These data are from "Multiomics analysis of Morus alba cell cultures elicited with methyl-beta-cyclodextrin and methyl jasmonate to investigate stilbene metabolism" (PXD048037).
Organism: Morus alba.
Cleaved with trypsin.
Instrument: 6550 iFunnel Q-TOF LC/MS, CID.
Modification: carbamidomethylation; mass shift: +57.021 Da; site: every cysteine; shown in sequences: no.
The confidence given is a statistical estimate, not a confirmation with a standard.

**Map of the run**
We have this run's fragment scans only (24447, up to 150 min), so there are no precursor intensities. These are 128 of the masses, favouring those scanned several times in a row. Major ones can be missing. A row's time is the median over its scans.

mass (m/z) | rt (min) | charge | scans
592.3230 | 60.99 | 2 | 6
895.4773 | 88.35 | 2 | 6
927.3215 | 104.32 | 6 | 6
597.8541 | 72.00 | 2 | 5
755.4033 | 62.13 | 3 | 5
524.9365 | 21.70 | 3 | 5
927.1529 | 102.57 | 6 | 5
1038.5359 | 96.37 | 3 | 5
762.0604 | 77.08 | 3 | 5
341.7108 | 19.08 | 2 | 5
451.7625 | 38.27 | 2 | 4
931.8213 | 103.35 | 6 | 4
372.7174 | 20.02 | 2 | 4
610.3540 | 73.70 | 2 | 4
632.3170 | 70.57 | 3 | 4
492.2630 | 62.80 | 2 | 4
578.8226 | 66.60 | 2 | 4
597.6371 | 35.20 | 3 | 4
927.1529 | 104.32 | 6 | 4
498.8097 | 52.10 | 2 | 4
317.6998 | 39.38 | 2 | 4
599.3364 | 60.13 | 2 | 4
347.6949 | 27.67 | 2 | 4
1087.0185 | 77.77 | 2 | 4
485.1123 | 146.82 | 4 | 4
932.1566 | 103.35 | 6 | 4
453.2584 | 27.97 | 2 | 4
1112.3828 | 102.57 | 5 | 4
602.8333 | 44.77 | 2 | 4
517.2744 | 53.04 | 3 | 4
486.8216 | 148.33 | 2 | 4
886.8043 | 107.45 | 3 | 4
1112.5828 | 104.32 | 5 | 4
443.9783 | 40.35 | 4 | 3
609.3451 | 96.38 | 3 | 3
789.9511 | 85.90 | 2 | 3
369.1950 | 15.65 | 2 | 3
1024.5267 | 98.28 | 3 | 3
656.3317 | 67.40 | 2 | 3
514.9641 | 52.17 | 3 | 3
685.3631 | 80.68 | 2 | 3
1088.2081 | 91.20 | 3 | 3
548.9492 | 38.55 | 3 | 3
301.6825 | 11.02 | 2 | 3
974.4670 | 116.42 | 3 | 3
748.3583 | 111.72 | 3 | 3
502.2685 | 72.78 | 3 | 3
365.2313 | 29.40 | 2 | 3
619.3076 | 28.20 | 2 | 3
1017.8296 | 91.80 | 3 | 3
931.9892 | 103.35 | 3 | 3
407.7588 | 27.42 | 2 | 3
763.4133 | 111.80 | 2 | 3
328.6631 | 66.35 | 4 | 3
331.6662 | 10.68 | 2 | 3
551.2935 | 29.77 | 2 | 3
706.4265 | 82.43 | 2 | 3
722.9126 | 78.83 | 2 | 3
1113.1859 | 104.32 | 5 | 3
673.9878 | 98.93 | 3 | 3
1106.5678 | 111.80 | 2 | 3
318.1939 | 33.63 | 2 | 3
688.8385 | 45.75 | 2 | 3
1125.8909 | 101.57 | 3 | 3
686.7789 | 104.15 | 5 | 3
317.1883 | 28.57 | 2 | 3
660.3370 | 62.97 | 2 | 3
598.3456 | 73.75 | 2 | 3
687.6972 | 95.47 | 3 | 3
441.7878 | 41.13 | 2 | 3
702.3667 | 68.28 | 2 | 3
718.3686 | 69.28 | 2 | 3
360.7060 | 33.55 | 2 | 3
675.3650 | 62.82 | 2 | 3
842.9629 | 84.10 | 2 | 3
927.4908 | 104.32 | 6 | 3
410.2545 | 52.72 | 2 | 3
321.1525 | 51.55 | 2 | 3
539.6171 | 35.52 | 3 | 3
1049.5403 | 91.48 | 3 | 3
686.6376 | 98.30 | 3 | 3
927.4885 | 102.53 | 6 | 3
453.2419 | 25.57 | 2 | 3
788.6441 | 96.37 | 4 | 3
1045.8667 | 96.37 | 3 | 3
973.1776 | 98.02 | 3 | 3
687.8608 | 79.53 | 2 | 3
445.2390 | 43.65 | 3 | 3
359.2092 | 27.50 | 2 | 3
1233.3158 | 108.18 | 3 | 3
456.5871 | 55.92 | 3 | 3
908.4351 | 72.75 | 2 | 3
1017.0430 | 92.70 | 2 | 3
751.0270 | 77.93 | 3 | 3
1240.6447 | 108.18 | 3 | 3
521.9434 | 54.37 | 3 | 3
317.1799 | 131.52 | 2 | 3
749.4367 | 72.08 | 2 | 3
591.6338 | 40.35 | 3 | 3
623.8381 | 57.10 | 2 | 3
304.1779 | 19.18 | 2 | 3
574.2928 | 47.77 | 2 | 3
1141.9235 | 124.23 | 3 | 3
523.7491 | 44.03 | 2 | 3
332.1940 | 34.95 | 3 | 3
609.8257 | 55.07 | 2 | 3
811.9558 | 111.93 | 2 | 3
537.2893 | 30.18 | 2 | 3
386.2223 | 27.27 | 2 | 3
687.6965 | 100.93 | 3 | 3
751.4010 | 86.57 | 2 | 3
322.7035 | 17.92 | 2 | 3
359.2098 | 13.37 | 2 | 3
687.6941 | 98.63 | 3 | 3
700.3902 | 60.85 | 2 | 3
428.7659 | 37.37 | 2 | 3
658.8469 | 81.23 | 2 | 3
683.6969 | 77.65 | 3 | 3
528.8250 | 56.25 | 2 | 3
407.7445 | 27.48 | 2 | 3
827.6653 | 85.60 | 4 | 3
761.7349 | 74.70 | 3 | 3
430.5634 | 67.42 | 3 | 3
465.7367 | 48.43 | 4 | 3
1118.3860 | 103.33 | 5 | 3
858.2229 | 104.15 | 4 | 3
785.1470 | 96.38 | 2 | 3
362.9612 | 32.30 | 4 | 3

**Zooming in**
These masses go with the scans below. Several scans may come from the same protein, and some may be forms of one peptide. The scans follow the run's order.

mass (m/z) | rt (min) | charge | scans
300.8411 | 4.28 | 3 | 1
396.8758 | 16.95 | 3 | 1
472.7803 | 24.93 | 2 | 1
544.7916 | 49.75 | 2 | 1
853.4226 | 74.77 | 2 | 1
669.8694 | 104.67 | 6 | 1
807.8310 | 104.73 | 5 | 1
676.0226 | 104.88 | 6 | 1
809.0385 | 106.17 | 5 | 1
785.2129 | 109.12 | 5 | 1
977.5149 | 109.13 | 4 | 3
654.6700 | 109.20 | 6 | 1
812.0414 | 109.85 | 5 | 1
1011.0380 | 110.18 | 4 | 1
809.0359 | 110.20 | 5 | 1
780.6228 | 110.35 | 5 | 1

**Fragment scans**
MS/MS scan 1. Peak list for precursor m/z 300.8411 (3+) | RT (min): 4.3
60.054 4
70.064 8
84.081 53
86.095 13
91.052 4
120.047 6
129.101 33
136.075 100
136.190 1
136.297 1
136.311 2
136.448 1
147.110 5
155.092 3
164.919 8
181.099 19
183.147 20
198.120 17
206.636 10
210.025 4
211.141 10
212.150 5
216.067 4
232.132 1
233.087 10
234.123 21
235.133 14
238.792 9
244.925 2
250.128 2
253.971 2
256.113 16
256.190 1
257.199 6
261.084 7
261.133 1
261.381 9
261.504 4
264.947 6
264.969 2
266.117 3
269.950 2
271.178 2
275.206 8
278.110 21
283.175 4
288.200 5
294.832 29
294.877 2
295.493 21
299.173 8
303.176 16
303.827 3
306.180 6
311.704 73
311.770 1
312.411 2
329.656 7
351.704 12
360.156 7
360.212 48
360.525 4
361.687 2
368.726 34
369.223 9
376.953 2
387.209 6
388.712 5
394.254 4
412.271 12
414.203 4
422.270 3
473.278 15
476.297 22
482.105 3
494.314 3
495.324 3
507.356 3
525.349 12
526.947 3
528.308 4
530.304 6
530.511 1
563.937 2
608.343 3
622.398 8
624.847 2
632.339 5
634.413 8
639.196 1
Proposed peptides:
1. YNPIHKK selected as M+1 (95%)
Protein: glutathione transferase (L484_023664, W9RGX0, Morus notabilis)
Peak annotations:
| m/z | ion |
|---|---|
| 147.11 | y1 |
| 275.21 | y2 |
| 412.27 | y3 |
| 206.64 | y3++ |
| 525.35 | y4 |
| 622.40 | y5 |
| 311.70 | y5++ |
| 368.73 | y6++ |
| 278.11 | b2 |
| 129.10 | y1-H2O |
| 394.25 | y3-H2O |
| 198.12 | y3-NH3++ |
| 360.21 | y6-NH3++ |
| 261.08 | b2-NH3 |
| 294.83 | precursor-NH3+++ |
| 183.15 | int. PI-CO |
| 211.14 | int. PI |
| 476.30 | int. PIHK |
| 70.06 | immonium P |
| 84.08 | immonium K-NH3 |
| 86.10 | immonium L/I |
| 136.08 | immonium Y |

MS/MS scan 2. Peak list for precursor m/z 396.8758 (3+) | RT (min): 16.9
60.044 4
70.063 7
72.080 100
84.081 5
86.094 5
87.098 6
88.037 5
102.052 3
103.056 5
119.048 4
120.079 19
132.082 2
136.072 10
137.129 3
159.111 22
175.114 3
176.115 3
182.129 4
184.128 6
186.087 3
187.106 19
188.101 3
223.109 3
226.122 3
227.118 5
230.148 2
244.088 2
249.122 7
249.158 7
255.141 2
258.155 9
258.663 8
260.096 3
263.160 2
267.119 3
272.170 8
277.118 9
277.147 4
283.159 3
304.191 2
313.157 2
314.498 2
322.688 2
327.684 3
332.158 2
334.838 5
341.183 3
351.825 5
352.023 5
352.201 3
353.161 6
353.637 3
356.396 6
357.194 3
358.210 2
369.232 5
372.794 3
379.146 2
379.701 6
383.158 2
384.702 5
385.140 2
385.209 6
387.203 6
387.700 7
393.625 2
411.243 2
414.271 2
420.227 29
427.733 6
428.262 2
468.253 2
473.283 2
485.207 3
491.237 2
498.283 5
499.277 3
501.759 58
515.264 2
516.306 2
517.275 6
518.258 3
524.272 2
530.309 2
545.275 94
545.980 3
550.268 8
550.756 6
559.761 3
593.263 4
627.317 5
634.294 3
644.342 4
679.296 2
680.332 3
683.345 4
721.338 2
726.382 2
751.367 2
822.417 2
Proposed peptides:
1. VSYANERPPR (99%)
Protein: Glycine-rich RNA-binding protein 2 (L484_002067, W9R7J8, Morus notabilis)
Peak annotations:
| m/z | ion |
|---|---|
| 272.17 | y2 |
| 369.23 | y3 |
| 327.68 | y5++ |
| 384.70 | y6++ |
| 420.23 | y7++ |
| 501.76 | y8++ |
| 545.28 | y9++ |
| 187.11 | b2 |
| 255.14 | y2-NH3 |
| 352.20 | y3-NH3 |
| 822.42 | y7-NH3 |
| 332.16 | b3-H2O |
| 159.11 | a2 |
| 186.09 | int. AN |
| 60.04 | immonium S |
| 70.06 | immonium P |
| 72.08 | immonium V |

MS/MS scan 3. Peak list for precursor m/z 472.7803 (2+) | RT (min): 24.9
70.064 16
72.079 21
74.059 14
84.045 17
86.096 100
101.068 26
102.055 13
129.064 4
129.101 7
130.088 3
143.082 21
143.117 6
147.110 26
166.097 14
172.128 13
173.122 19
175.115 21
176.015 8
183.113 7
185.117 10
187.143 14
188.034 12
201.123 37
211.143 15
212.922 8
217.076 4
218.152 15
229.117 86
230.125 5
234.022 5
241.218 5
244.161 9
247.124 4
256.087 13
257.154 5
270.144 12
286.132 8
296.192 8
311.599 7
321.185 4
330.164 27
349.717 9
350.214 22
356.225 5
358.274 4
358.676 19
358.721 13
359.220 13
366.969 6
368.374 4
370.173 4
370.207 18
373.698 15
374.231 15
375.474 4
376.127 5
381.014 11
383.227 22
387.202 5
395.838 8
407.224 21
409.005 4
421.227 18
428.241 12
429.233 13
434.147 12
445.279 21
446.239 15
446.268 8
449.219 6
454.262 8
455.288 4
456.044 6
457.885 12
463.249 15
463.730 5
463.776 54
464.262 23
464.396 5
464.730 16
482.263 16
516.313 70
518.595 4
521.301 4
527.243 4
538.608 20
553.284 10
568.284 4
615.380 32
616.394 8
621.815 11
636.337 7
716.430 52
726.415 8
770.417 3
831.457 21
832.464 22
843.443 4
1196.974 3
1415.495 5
Proposed peptides:
1. LDTVAAQVK (90%)
Protein: Succinate dehydrogenase subunit 6 (L484_017143, W9QTG2, Morus notabilis)
Peak annotations:
| m/z | ion |
|---|---|
| 445.28 | y4 |
| 516.31 | y5 |
| 615.38 | y6 |
| 716.43 | y7 |
| 358.72 | y7++ |
| 831.46 | y8 |
| 229.12 | b2 |
| 330.16 | b3 |
| 429.23 | b4 |
| 129.10 | y1-H2O |
| 130.09 | y1-NH3 |
| 349.72 | y7-H2O++ |
| 407.22 | y8-H2O++ |
| 482.26 | b5-H2O |
| 201.12 | a2 |
| 463.78 | precursor-H2O++ |
| 464.26 | precursor-NH3++ |
| 143.08 | int. AA |
| 370.21 | int. VAAQ |
| 72.08 | immonium V |
| 74.06 | immonium T |
| 84.05 | immonium Q-NH3 |
| 86.10 | immonium L/I |
| 832.46 | y8 isotope |

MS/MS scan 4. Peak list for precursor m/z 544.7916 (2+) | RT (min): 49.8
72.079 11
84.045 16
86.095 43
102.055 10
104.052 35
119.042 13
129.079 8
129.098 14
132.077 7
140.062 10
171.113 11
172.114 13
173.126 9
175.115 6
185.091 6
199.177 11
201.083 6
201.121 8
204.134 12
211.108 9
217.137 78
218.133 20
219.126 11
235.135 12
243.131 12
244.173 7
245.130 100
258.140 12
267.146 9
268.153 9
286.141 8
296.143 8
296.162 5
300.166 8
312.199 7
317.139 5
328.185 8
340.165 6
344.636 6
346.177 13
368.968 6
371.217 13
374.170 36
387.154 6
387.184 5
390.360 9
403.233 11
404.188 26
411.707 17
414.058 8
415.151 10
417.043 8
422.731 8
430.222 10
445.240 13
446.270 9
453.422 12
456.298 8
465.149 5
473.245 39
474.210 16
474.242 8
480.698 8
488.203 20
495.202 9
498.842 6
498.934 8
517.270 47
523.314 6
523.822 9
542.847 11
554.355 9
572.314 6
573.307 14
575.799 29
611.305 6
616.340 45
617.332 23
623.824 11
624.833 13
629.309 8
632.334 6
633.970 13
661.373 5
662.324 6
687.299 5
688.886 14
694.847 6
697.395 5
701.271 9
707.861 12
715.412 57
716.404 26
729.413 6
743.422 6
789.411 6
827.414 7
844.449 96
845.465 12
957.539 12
Proposed peptides:
1. MIEVVLNDR (99%)
Protein: Ubiquitin-like protein 5 (L484_008053, W9R5S1, Morus notabilis)
Peak annotations:
| m/z | ion |
|---|---|
| 404.19 | y3 |
| 517.27 | y4 |
| 616.34 | y5 |
| 715.41 | y6 |
| 844.45 | y7 |
| 422.73 | y7++ |
| 957.54 | y8 |
| 245.13 | b2 |
| 374.17 | b3 |
| 473.25 | b4 |
| 572.31 | b5 |
| 300.17 | y5-NH3++ |
| 697.40 | y6-H2O |
| 827.41 | y7-NH3 |
| 217.14 | a2 |
| 346.18 | a3 |
| 328.19 | int. EVV |
| 72.08 | immonium V |
| 84.05 | immonium E-H2O |
| 86.10 | immonium L/I |
| 102.06 | immonium E |
| 104.05 | immonium M |

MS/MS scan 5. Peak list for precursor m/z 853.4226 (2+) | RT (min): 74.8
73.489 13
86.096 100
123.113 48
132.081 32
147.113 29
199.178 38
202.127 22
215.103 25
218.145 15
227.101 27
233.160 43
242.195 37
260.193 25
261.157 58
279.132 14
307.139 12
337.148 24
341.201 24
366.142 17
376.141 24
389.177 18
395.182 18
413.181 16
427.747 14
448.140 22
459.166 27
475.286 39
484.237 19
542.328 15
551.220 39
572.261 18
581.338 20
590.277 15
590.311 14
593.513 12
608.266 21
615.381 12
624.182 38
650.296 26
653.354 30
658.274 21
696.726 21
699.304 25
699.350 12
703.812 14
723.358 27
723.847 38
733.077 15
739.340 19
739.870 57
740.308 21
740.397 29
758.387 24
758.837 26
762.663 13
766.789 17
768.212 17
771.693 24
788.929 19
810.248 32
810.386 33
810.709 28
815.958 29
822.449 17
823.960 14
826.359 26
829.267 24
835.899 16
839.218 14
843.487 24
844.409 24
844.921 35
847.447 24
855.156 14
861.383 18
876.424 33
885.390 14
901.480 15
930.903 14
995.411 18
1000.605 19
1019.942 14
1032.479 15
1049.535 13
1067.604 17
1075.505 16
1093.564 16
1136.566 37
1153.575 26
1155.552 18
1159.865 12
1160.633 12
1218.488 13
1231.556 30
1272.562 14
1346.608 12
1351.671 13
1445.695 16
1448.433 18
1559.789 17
Proposed peptides:
1. LFVGGLSFGTDDQSLK + a sodium ion in place of a proton (+21.982 Da) (site open) (90%)
Protein: Glycine-rich RNA-binding protein 2 (L484_002067, W9R7J8, Morus notabilis)
Peak annotations:
| m/z | ion |
|---|---|
| 147.11 | y1 |
| 260.19 | y2 |
| 475.29 | y4 |
| 590.31 | y5 |
| 885.39 | y8 |
| 1032.48 | y9 |
| 1346.61 | y13 |
| 1445.70 | y14 |
| 723.36 | y14++ |
| 261.16 | b2 |
| 1231.56 | b12 |
| 1272.56 | y12-NH3 |
| 844.41 | precursor-H2O++ |
| 844.92 | precursor-NH3++ |
| 86.10 | immonium L/I |

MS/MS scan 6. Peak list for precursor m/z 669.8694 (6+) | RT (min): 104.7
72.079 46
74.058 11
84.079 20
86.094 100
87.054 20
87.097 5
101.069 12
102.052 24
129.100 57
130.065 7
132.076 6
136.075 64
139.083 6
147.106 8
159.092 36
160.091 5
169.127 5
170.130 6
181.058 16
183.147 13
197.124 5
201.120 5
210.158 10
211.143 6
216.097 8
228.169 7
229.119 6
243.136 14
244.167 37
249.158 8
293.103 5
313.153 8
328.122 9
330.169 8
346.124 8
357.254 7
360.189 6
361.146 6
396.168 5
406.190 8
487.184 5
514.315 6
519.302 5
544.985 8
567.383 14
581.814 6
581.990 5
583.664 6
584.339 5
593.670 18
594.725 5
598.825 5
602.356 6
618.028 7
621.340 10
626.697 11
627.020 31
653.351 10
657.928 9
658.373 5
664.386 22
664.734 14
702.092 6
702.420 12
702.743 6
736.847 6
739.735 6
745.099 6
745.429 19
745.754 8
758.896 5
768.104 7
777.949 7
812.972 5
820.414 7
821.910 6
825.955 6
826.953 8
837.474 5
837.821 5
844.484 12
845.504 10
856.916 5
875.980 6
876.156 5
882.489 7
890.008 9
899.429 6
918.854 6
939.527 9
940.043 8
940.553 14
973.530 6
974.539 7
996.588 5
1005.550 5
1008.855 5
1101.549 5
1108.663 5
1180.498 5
Proposed peptides:
1. KVPVLVHHDKPLAESQVILEYIDETWENYPILPK selected as M+1 (40%)
2. KVPVLVHHN[Deamidated]KPLAESQVILEYIDETWENYPILPK selected as M+1 (15%)
3. KVPVLVHHNKPLAESQVILEYIDETWENYPILPK selected as M+2 (5%)
4. something unlisted (40%)
Protein: glutathione transferase (L484_023664, W9RGX0, Morus notabilis), if the peptide is right
Peak annotations (best match):
| m/z | ion |
|---|---|
| 244.17 | y2 |
| 357.25 | y3 |
| 567.38 | y5 |
| 844.48 | y7 |
| 973.53 | y8 |
| 228.17 | b2 |
| 825.96 | b15++ |
| 890.01 | b16++ |
| 593.67 | b16+++ |
| 939.53 | b17++ |
| 626.70 | b17+++ |
| 664.39 | b18+++ |
| 702.09 | b19+++ |
| 745.10 | b20+++ |
| 210.16 | b2-H2O |
| 211.14 | b2-NH3 |
| 346.12 | int. DET |
| 72.08 | immonium V |
| 84.08 | immonium K-NH3 |
| 86.09 | immonium L/I |
| 87.05 | immonium N |
| 136.08 | immonium Y |
| 159.09 | immonium W |
| 87.10 | immonium L/I isotope |
| 702.42 | b19+++ isotope |
| 745.43 | b20+++ isotope |
| 974.54 | y8 isotope |

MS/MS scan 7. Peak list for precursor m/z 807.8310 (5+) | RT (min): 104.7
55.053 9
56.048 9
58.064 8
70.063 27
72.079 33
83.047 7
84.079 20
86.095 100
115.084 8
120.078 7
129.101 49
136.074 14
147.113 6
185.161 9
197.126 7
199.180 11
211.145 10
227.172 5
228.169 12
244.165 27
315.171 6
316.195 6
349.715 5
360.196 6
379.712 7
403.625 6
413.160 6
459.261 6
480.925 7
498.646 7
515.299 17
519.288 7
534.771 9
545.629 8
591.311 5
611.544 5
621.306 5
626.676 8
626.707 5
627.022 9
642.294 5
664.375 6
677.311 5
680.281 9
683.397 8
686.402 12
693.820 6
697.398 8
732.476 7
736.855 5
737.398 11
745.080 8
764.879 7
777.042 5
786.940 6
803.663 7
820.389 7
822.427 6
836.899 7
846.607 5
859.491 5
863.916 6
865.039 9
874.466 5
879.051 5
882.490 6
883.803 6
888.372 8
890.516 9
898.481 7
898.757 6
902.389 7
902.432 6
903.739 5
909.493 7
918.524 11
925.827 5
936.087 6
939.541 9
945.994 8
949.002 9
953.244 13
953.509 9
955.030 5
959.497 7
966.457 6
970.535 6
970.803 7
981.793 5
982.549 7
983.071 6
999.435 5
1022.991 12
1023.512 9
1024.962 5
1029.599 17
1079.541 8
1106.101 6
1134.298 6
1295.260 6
Proposed peptides:
1. KVPVLVHHDKPLAESQVILEYIDETWENYPILPK and a sodium ion in place of a proton (+21.982 Da), position not fixed by the fragments (40%)
2. something unlisted (60%)
Protein: glutathione transferase (L484_023664, W9RGX0, Morus notabilis), if the peptide is right
Peak annotations:
| m/z | ion |
|---|---|
| 147.11 | y1 |
| 244.17 | y2 |
| 591.31 | y9++ |
| 820.39 | y13++ |
| 966.46 | y15++ |
| 1022.99 | y16++ |
| 1079.54 | y17++ |
| 228.17 | b2 |
| 939.54 | b17++ |
| 664.38 | b18+++ |
| 745.08 | b20+++ |
| 129.10 | y1-H2O |
| 211.15 | b2-NH3 |
| 683.40 | int. PVLVHH |
| 70.06 | immonium P |
| 72.08 | immonium V |
| 84.08 | immonium K-NH3 |
| 86.10 | immonium L/I |
| 136.07 | immonium Y |

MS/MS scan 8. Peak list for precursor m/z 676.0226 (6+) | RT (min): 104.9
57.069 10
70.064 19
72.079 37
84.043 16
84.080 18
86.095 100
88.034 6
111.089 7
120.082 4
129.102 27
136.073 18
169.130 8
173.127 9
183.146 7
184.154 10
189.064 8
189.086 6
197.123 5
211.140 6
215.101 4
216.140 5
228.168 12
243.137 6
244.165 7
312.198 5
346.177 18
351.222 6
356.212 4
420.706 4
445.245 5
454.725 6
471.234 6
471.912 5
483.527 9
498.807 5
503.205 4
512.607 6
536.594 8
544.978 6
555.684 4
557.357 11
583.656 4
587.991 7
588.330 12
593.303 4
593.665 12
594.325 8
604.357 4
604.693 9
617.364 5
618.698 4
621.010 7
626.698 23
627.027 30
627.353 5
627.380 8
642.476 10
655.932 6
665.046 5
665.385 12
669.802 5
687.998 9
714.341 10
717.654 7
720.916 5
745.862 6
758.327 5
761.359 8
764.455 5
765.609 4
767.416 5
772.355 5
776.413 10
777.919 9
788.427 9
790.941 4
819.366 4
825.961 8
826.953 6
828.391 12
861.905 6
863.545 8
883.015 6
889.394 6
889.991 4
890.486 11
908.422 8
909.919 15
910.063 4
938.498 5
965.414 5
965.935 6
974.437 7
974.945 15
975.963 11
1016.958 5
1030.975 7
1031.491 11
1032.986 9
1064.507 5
Proposed peptides:
1. KVPVLVHHDKPLAESQVILEYIDETWENYPILPK with a potassium ion in place of a proton (+37.956 Da) (unlocalised) (40%)
2. something unlisted (60%)
Protein: glutathione transferase (L484_023664, W9RGX0, Morus notabilis), if the peptide is right
Peak annotations:
| m/z | ion |
|---|---|
| 244.17 | y2 |
| 714.34 | y11++ |
| 828.39 | y13++ |
| 909.92 | y14++ |
| 974.44 | y15++ |
| 1030.98 | y16++ |
| 228.17 | b2 |
| 825.96 | b15++ |
| 889.99 | b16++ |
| 593.67 | b16+++ |
| 626.70 | b17+++ |
| 129.10 | y1-H2O |
| 819.37 | y13-H2O++ |
| 965.41 | y15-H2O++ |
| 965.94 | y15-NH3++ |
| 211.14 | b2-NH3 |
| 617.36 | b11-NH3++ |
| 70.06 | immonium P |
| 72.08 | immonium V |
| 84.04 | immonium E-H2O |
| 84.08 | immonium K-NH3 |
| 86.10 | immonium L/I |
| 136.07 | immonium Y |
| 627.03 | b17+++ isotope |
| 974.95 | y15++ isotope |

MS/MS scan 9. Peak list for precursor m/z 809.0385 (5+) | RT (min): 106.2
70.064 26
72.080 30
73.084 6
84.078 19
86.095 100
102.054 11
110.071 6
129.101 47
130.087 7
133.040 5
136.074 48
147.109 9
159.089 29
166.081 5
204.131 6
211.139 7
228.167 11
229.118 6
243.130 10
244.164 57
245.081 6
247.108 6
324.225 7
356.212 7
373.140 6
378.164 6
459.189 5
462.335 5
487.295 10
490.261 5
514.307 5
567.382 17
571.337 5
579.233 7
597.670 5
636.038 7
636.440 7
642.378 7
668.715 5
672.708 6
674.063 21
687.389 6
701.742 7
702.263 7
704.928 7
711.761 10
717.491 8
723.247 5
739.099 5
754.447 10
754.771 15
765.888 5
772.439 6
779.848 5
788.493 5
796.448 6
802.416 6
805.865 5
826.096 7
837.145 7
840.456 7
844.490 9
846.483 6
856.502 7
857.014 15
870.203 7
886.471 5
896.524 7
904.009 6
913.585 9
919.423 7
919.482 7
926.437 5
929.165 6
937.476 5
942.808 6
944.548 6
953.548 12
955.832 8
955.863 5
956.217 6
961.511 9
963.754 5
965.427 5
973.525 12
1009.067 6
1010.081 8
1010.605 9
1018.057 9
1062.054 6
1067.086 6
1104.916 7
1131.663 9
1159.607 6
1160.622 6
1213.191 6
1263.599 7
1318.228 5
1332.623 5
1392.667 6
Proposed peptides:
1. KVPVLVHHDKPLAES[Formyl]QVILEYIDETWENYPILPK (25%)
2. KVPVLVHHDK[Formyl]PLAESQVILEYIDETWENYPILPK (5%)
3. something unlisted (70%)
The fragments leave the site open.
Protein: glutathione transferase (L484_023664, W9RGX0, Morus notabilis), if the peptide is right
Peak annotations (best match):
| m/z | ion |
|---|---|
| 244.16 | y2 |
| 567.38 | y5 |
| 844.49 | y7 |
| 973.53 | y8 |
| 1159.61 | y9 |
| 228.17 | b2 |
| 636.44 | b6 |
| 904.01 | b16++ |
| 953.55 | b17++ |
| 1010.08 | b18++ |
| 846.48 | b22+++ |
| 961.51 | b25+++ |
| 129.10 | y1-H2O |
| 130.09 | y1-NH3 |
| 1318.23 | b23-NH3++ |
| 229.12 | int. ID |
| 243.13 | int. LE |
| 324.23 | int. PIL |
| 70.06 | immonium P |
| 72.08 | immonium V |
| 86.10 | immonium L/I |
| 102.05 | immonium E |
| 110.07 | immonium H |
| 136.07 | immonium Y |
| 159.09 | immonium W |
| 73.08 | immonium V isotope |

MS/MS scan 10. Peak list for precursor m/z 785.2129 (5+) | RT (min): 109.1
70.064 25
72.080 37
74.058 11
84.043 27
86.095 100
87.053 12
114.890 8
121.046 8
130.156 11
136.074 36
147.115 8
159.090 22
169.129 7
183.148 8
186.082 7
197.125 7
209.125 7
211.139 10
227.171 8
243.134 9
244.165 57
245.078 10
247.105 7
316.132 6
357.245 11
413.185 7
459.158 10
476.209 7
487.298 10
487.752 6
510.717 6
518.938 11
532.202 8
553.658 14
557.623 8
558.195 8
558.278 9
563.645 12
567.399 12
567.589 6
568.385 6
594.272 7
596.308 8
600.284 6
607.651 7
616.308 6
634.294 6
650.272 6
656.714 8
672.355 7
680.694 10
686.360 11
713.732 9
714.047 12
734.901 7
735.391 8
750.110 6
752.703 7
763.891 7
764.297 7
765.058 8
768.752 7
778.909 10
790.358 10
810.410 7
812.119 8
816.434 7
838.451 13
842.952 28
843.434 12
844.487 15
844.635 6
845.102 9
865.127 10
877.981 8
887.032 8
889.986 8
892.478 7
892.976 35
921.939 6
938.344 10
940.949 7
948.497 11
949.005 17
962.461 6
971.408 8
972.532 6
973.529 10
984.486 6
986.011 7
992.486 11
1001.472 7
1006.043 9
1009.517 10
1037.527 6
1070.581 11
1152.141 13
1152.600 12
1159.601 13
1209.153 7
Proposed peptides:
1. VPVLVHHNKPLAESQVILEYIDETWENYPILPK and a potassium ion in place of a proton (+37.956 Da), position not fixed by the fragments (40%)
2. something unlisted (60%)
Protein: a variant or close relative of glutathione transferase (L484_023664, W9RGX0, Morus notabilis), if the peptide is right
Peak annotations:
| m/z | ion |
|---|---|
| 147.12 | y1 |
| 244.17 | y2 |
| 357.25 | y3 |
| 844.49 | y7 |
| 973.53 | y8 |
| 1159.60 | y9 |
| 1009.52 | y25+++ |
| 197.13 | b2 |
| 596.31 | b16+++ |
| 845.10 | b22+++ |
| 686.36 | y11-H2O++ |
| 169.13 | a2 |
| 532.20 | int. DETW |
| 70.06 | immonium P |
| 72.08 | immonium V |
| 84.04 | immonium E-H2O |
| 86.10 | immonium L/I |
| 136.07 | immonium Y |
| 159.09 | immonium W |

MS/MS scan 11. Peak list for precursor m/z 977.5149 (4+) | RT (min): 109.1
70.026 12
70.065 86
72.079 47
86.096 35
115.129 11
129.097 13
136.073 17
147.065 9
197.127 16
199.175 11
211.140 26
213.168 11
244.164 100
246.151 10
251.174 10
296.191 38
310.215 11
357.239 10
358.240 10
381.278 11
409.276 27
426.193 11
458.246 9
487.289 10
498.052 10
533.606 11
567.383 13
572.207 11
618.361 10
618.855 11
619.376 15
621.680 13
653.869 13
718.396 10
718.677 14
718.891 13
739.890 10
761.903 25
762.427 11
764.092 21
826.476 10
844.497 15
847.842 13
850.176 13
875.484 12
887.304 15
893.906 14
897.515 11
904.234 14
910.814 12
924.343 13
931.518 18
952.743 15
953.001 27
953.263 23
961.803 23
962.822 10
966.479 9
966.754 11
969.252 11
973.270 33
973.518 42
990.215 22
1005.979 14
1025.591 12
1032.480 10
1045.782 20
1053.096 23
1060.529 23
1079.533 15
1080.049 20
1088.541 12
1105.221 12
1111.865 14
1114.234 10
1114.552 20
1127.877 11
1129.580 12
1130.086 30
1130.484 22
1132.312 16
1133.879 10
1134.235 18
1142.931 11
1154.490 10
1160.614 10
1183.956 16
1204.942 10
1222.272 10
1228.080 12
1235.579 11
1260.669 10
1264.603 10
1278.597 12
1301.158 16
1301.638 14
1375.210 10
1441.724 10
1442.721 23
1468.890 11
Proposed peptides:
1. VPVLVHHDKPLAESQVILEYIDETWENYPILPK + a sodium ion in place of a proton (+21.982 Da) (site open) (90%)
Protein: glutathione transferase (L484_023664, W9RGX0, Morus notabilis)
Peak annotations:
| m/z | ion |
|---|---|
| 244.16 | y2 |
| 567.38 | y5 |
| 844.50 | y7 |
| 973.52 | y8 |
| 1260.67 | y10 |
| 1079.53 | y17++ |
| 1301.16 | y21++ |
| 1441.72 | y24++ |
| 1133.88 | y28+++ |
| 952.74 | y32++++ |
| 197.13 | b2 |
| 296.19 | b3 |
| 409.28 | b4 |
| 1025.59 | b9 |
| 618.36 | b11++ |
| 653.87 | b12++ |
| 718.40 | b13++ |
| 761.90 | b14++ |
| 875.48 | b16++ |
| 621.68 | b17+++ |
| 1053.10 | b19++ |
| 1114.23 | b28+++ |
| 1228.08 | y20-NH3++ |
| 973.27 | precursor-NH3++++ |
| 487.29 | int. YPIL |
| 70.07 | immonium P |
| 72.08 | immonium V |
| 86.10 | immonium L/I |
| 136.07 | immonium Y |
| 953.00 | y32++++ isotope |

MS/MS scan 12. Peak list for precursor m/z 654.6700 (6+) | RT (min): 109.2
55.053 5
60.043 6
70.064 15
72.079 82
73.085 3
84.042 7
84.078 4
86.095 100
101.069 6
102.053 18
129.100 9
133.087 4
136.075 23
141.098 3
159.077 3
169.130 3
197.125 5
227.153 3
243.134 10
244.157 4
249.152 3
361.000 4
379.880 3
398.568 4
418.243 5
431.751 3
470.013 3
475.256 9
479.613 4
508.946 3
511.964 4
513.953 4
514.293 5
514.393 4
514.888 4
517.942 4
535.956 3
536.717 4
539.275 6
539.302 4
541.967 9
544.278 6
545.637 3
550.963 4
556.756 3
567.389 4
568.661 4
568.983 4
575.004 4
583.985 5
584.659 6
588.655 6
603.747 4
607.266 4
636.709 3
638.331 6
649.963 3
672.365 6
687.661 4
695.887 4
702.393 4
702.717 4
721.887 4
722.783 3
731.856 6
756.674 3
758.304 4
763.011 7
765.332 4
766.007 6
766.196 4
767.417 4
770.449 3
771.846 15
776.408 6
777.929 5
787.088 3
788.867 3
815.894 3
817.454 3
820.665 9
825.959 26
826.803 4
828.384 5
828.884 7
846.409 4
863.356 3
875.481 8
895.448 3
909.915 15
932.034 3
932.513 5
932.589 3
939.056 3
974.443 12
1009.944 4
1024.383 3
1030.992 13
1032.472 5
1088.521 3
Proposed peptides: no reliable match

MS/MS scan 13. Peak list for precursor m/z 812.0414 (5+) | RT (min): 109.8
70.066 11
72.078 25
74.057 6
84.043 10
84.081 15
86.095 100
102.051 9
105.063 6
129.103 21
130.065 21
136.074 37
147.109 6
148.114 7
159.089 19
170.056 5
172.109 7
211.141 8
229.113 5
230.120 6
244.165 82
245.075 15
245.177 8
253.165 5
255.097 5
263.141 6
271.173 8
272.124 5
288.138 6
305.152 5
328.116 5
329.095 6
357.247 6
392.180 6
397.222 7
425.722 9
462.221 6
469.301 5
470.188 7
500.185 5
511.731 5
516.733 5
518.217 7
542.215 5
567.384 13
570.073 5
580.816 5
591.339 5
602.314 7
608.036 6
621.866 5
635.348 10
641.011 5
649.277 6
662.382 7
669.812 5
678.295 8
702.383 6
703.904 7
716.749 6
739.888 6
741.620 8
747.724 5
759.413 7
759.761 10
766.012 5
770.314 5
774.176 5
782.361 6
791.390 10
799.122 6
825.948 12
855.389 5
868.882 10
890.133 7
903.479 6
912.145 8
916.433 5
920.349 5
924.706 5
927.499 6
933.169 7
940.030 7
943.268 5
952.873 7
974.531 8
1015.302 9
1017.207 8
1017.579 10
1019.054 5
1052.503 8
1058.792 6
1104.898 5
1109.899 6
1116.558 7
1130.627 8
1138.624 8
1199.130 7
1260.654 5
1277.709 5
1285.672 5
Proposed peptides:
1. K[Carbamyl]VPVLVHHDKPLAESQVILEYIDETWENYPILPK (35%)
2. something unlisted (65%)
Protein: glutathione transferase (L484_023664, W9RGX0, Morus notabilis), if the peptide is right
Peak annotations:
| m/z | ion |
|---|---|
| 147.11 | y1 |
| 244.17 | y2 |
| 357.25 | y3 |
| 567.38 | y5 |
| 1260.65 | y10 |
| 271.17 | b2 |
| 703.90 | b12++ |
| 641.01 | b17+++ |
| 1017.58 | b18++ |
| 1138.62 | b20++ |
| 759.41 | b20+++ |
| 129.10 | y1-H2O |
| 253.17 | b2-H2O |
| 392.18 | int. YID |
| 70.07 | immonium P |
| 72.08 | immonium V |
| 84.04 | immonium E-H2O |
| 84.08 | immonium K-NH3 |
| 86.10 | immonium L/I |
| 136.07 | immonium Y |
| 159.09 | immonium W |

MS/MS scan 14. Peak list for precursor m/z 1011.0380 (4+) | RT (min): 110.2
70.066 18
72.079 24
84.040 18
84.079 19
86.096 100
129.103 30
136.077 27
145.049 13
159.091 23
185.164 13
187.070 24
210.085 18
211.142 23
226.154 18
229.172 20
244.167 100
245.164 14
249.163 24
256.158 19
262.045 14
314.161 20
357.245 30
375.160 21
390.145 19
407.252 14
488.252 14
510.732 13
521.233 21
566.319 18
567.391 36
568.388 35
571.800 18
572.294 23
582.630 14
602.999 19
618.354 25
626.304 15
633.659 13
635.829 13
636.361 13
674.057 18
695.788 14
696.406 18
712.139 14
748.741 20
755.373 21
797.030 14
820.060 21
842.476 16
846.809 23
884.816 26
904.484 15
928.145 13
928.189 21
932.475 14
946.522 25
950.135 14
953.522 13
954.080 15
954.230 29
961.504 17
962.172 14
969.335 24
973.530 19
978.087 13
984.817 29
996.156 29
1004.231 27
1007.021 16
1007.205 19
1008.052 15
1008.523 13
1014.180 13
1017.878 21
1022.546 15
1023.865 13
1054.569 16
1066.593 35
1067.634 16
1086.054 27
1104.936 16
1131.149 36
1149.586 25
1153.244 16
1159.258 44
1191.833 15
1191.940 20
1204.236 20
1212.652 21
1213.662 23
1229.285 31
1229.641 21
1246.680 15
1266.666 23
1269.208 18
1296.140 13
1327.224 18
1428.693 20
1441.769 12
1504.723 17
Proposed peptides:
1. KVPVLVHHDKPLAES[Formyl]QVILEYIDETWENYPILPK (15%)
2. K[Formyl]VPVLVHHDKPLAESQVILEYIDETWENYPILPK (10%)
3. KVPVLVHHDK[Formyl]PLAESQVILEYIDETWENYPILPK (5%)
4. [Formyl]-KVPVLVHHDKPLAESQVILEYIDETWENYPILPK (5%)
5. something unlisted (65%)
The fragments leave the site open.
Protein: glutathione transferase (L484_023664, W9RGX0, Morus notabilis), if the peptide is right
Peak annotations (best match):
| m/z | ion |
|---|---|
| 244.17 | y2 |
| 357.25 | y3 |
| 567.39 | y5 |
| 973.53 | y8 |
| 1504.72 | y12 |
| 603.00 | b16+++ |
| 953.52 | b17++ |
| 1131.15 | b20++ |
| 1212.65 | b21++ |
| 1269.21 | b22++ |
| 884.82 | b23+++ |
| 1441.77 | b25++ |
| 961.50 | b25+++ |
| 1266.67 | b32+++ |
| 129.10 | y1-H2O |
| 226.15 | y2-H2O |
| 571.80 | y9-NH3++ |
| 211.14 | b2-NH3 |
| 488.25 | int. NYPI |
| 70.07 | immonium P |
| 72.08 | immonium V |
| 84.08 | immonium K-NH3 |
| 86.10 | immonium L/I |
| 136.08 | immonium Y |
| 159.09 | immonium W |

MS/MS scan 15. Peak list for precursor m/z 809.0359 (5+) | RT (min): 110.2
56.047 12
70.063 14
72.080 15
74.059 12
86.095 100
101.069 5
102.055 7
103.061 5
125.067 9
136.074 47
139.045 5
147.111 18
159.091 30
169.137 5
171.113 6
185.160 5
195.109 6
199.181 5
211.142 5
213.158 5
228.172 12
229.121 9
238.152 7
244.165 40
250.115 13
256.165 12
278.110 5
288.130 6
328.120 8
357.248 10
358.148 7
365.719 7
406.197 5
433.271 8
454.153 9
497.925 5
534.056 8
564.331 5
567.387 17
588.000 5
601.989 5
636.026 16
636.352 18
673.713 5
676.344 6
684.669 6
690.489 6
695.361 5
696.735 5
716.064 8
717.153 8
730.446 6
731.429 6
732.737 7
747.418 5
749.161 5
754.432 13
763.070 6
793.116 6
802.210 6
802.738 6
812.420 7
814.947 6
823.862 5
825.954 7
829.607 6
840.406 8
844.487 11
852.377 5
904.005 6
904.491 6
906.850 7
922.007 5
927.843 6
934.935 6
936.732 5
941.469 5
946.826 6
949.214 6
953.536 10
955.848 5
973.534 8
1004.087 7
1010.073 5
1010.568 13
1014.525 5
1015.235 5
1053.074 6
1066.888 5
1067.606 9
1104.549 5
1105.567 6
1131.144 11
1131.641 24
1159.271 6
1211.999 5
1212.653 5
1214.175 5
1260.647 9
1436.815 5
Proposed peptides: none found

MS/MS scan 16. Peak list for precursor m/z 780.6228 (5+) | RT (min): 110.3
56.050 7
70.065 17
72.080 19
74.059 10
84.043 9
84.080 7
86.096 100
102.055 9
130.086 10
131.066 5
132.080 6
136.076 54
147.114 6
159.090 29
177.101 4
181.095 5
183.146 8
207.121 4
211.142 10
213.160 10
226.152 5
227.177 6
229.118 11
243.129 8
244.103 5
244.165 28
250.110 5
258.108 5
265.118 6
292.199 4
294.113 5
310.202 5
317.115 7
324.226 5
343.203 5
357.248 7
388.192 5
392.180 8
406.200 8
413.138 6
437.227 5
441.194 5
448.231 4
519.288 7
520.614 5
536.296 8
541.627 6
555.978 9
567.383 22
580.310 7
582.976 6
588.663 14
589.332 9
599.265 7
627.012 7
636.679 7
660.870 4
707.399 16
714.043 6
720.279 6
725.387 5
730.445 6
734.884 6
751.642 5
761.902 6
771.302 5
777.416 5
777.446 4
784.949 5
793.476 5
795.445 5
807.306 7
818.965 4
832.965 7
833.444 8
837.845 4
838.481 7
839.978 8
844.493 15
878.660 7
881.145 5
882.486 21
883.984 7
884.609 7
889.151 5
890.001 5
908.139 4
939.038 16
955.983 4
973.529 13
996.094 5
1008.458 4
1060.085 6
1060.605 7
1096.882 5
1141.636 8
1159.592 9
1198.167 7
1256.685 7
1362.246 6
Proposed peptides: no reliable match

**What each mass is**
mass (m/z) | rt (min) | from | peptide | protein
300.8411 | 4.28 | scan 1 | YNPIHKK selected as M+1 | glutathione transferase (W9RGX0)
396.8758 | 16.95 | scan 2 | VSYANERPPR | Glycine-rich RNA-binding protein 2 (W9R7J8)
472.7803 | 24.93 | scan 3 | LDTVAAQVK | Succinate dehydrogenase subunit 6 (W9QTG2)
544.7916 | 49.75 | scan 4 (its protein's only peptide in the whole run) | MIEVVLNDR | Ubiquitin-like protein 5 (W9R5S1) (rests on one peptide)
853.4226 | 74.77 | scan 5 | LFVGGLSFGTDDQSLK with a sodium ion in place of a proton (+21.982 Da) (unlocalised) | Glycine-rich RNA-binding protein 2 (W9R7J8)
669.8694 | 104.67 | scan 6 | KVPVLVHHDKPLAESQVILEYIDETWENYPILPK selected as M+1 (only a guess) | glutathione transferase (W9RGX0), if the peptide is right
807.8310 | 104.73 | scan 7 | KVPVLVHHDKPLAESQVILEYIDETWENYPILPK plus a sodium ion in place of a proton (+21.982 Da), site not determined (only a guess) | glutathione transferase (W9RGX0), if the peptide is right
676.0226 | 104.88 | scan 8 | KVPVLVHHDKPLAESQVILEYIDETWENYPILPK with a potassium ion in place of a proton (+37.956 Da); the site is not settled (only a guess) | glutathione transferase (W9RGX0), if the peptide is right
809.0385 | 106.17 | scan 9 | KVPVLVHHDKPLAES[Formyl]QVILEYIDETWENYPILPK (only a guess) | glutathione transferase (W9RGX0), if the peptide is right
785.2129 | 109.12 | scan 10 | VPVLVHHNKPLAESQVILEYIDETWENYPILPK with a potassium ion in place of a proton (+37.956 Da); the site is not settled (only a guess) | a variant or close relative of glutathione transferase (W9RGX0), if the peptide is right
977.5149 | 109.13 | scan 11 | VPVLVHHDKPLAESQVILEYIDETWENYPILPK with a sodium ion in place of a proton (+21.982 Da); the site is not settled | glutathione transferase (W9RGX0)
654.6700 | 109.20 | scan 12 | no label | -
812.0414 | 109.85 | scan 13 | K[Carbamyl]VPVLVHHDKPLAESQVILEYIDETWENYPILPK (only a guess) | glutathione transferase (W9RGX0), if the peptide is right
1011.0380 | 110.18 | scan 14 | KVPVLVHHDKPLAES[Formyl]QVILEYIDETWENYPILPK (only a guess) | glutathione transferase (W9RGX0), if the peptide is right
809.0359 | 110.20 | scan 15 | no label | -
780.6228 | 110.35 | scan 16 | no label | -

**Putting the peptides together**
- Scans 1 and 11: 2 peptides of glutathione transferase (L484_023664, W9RGX0, Morus notabilis). These scans cover residues 47-86 of its 217 residues. Scans 6, 7, 8, 9, 10, 13 and 14 may belong here too.
- Scans 2 and 5: 2 peptides of Glycine-rich RNA-binding protein 2 (L484_002067, W9R7J8, Morus notabilis). These scans cover residues 38-53 and 109-118 of its 151 residues.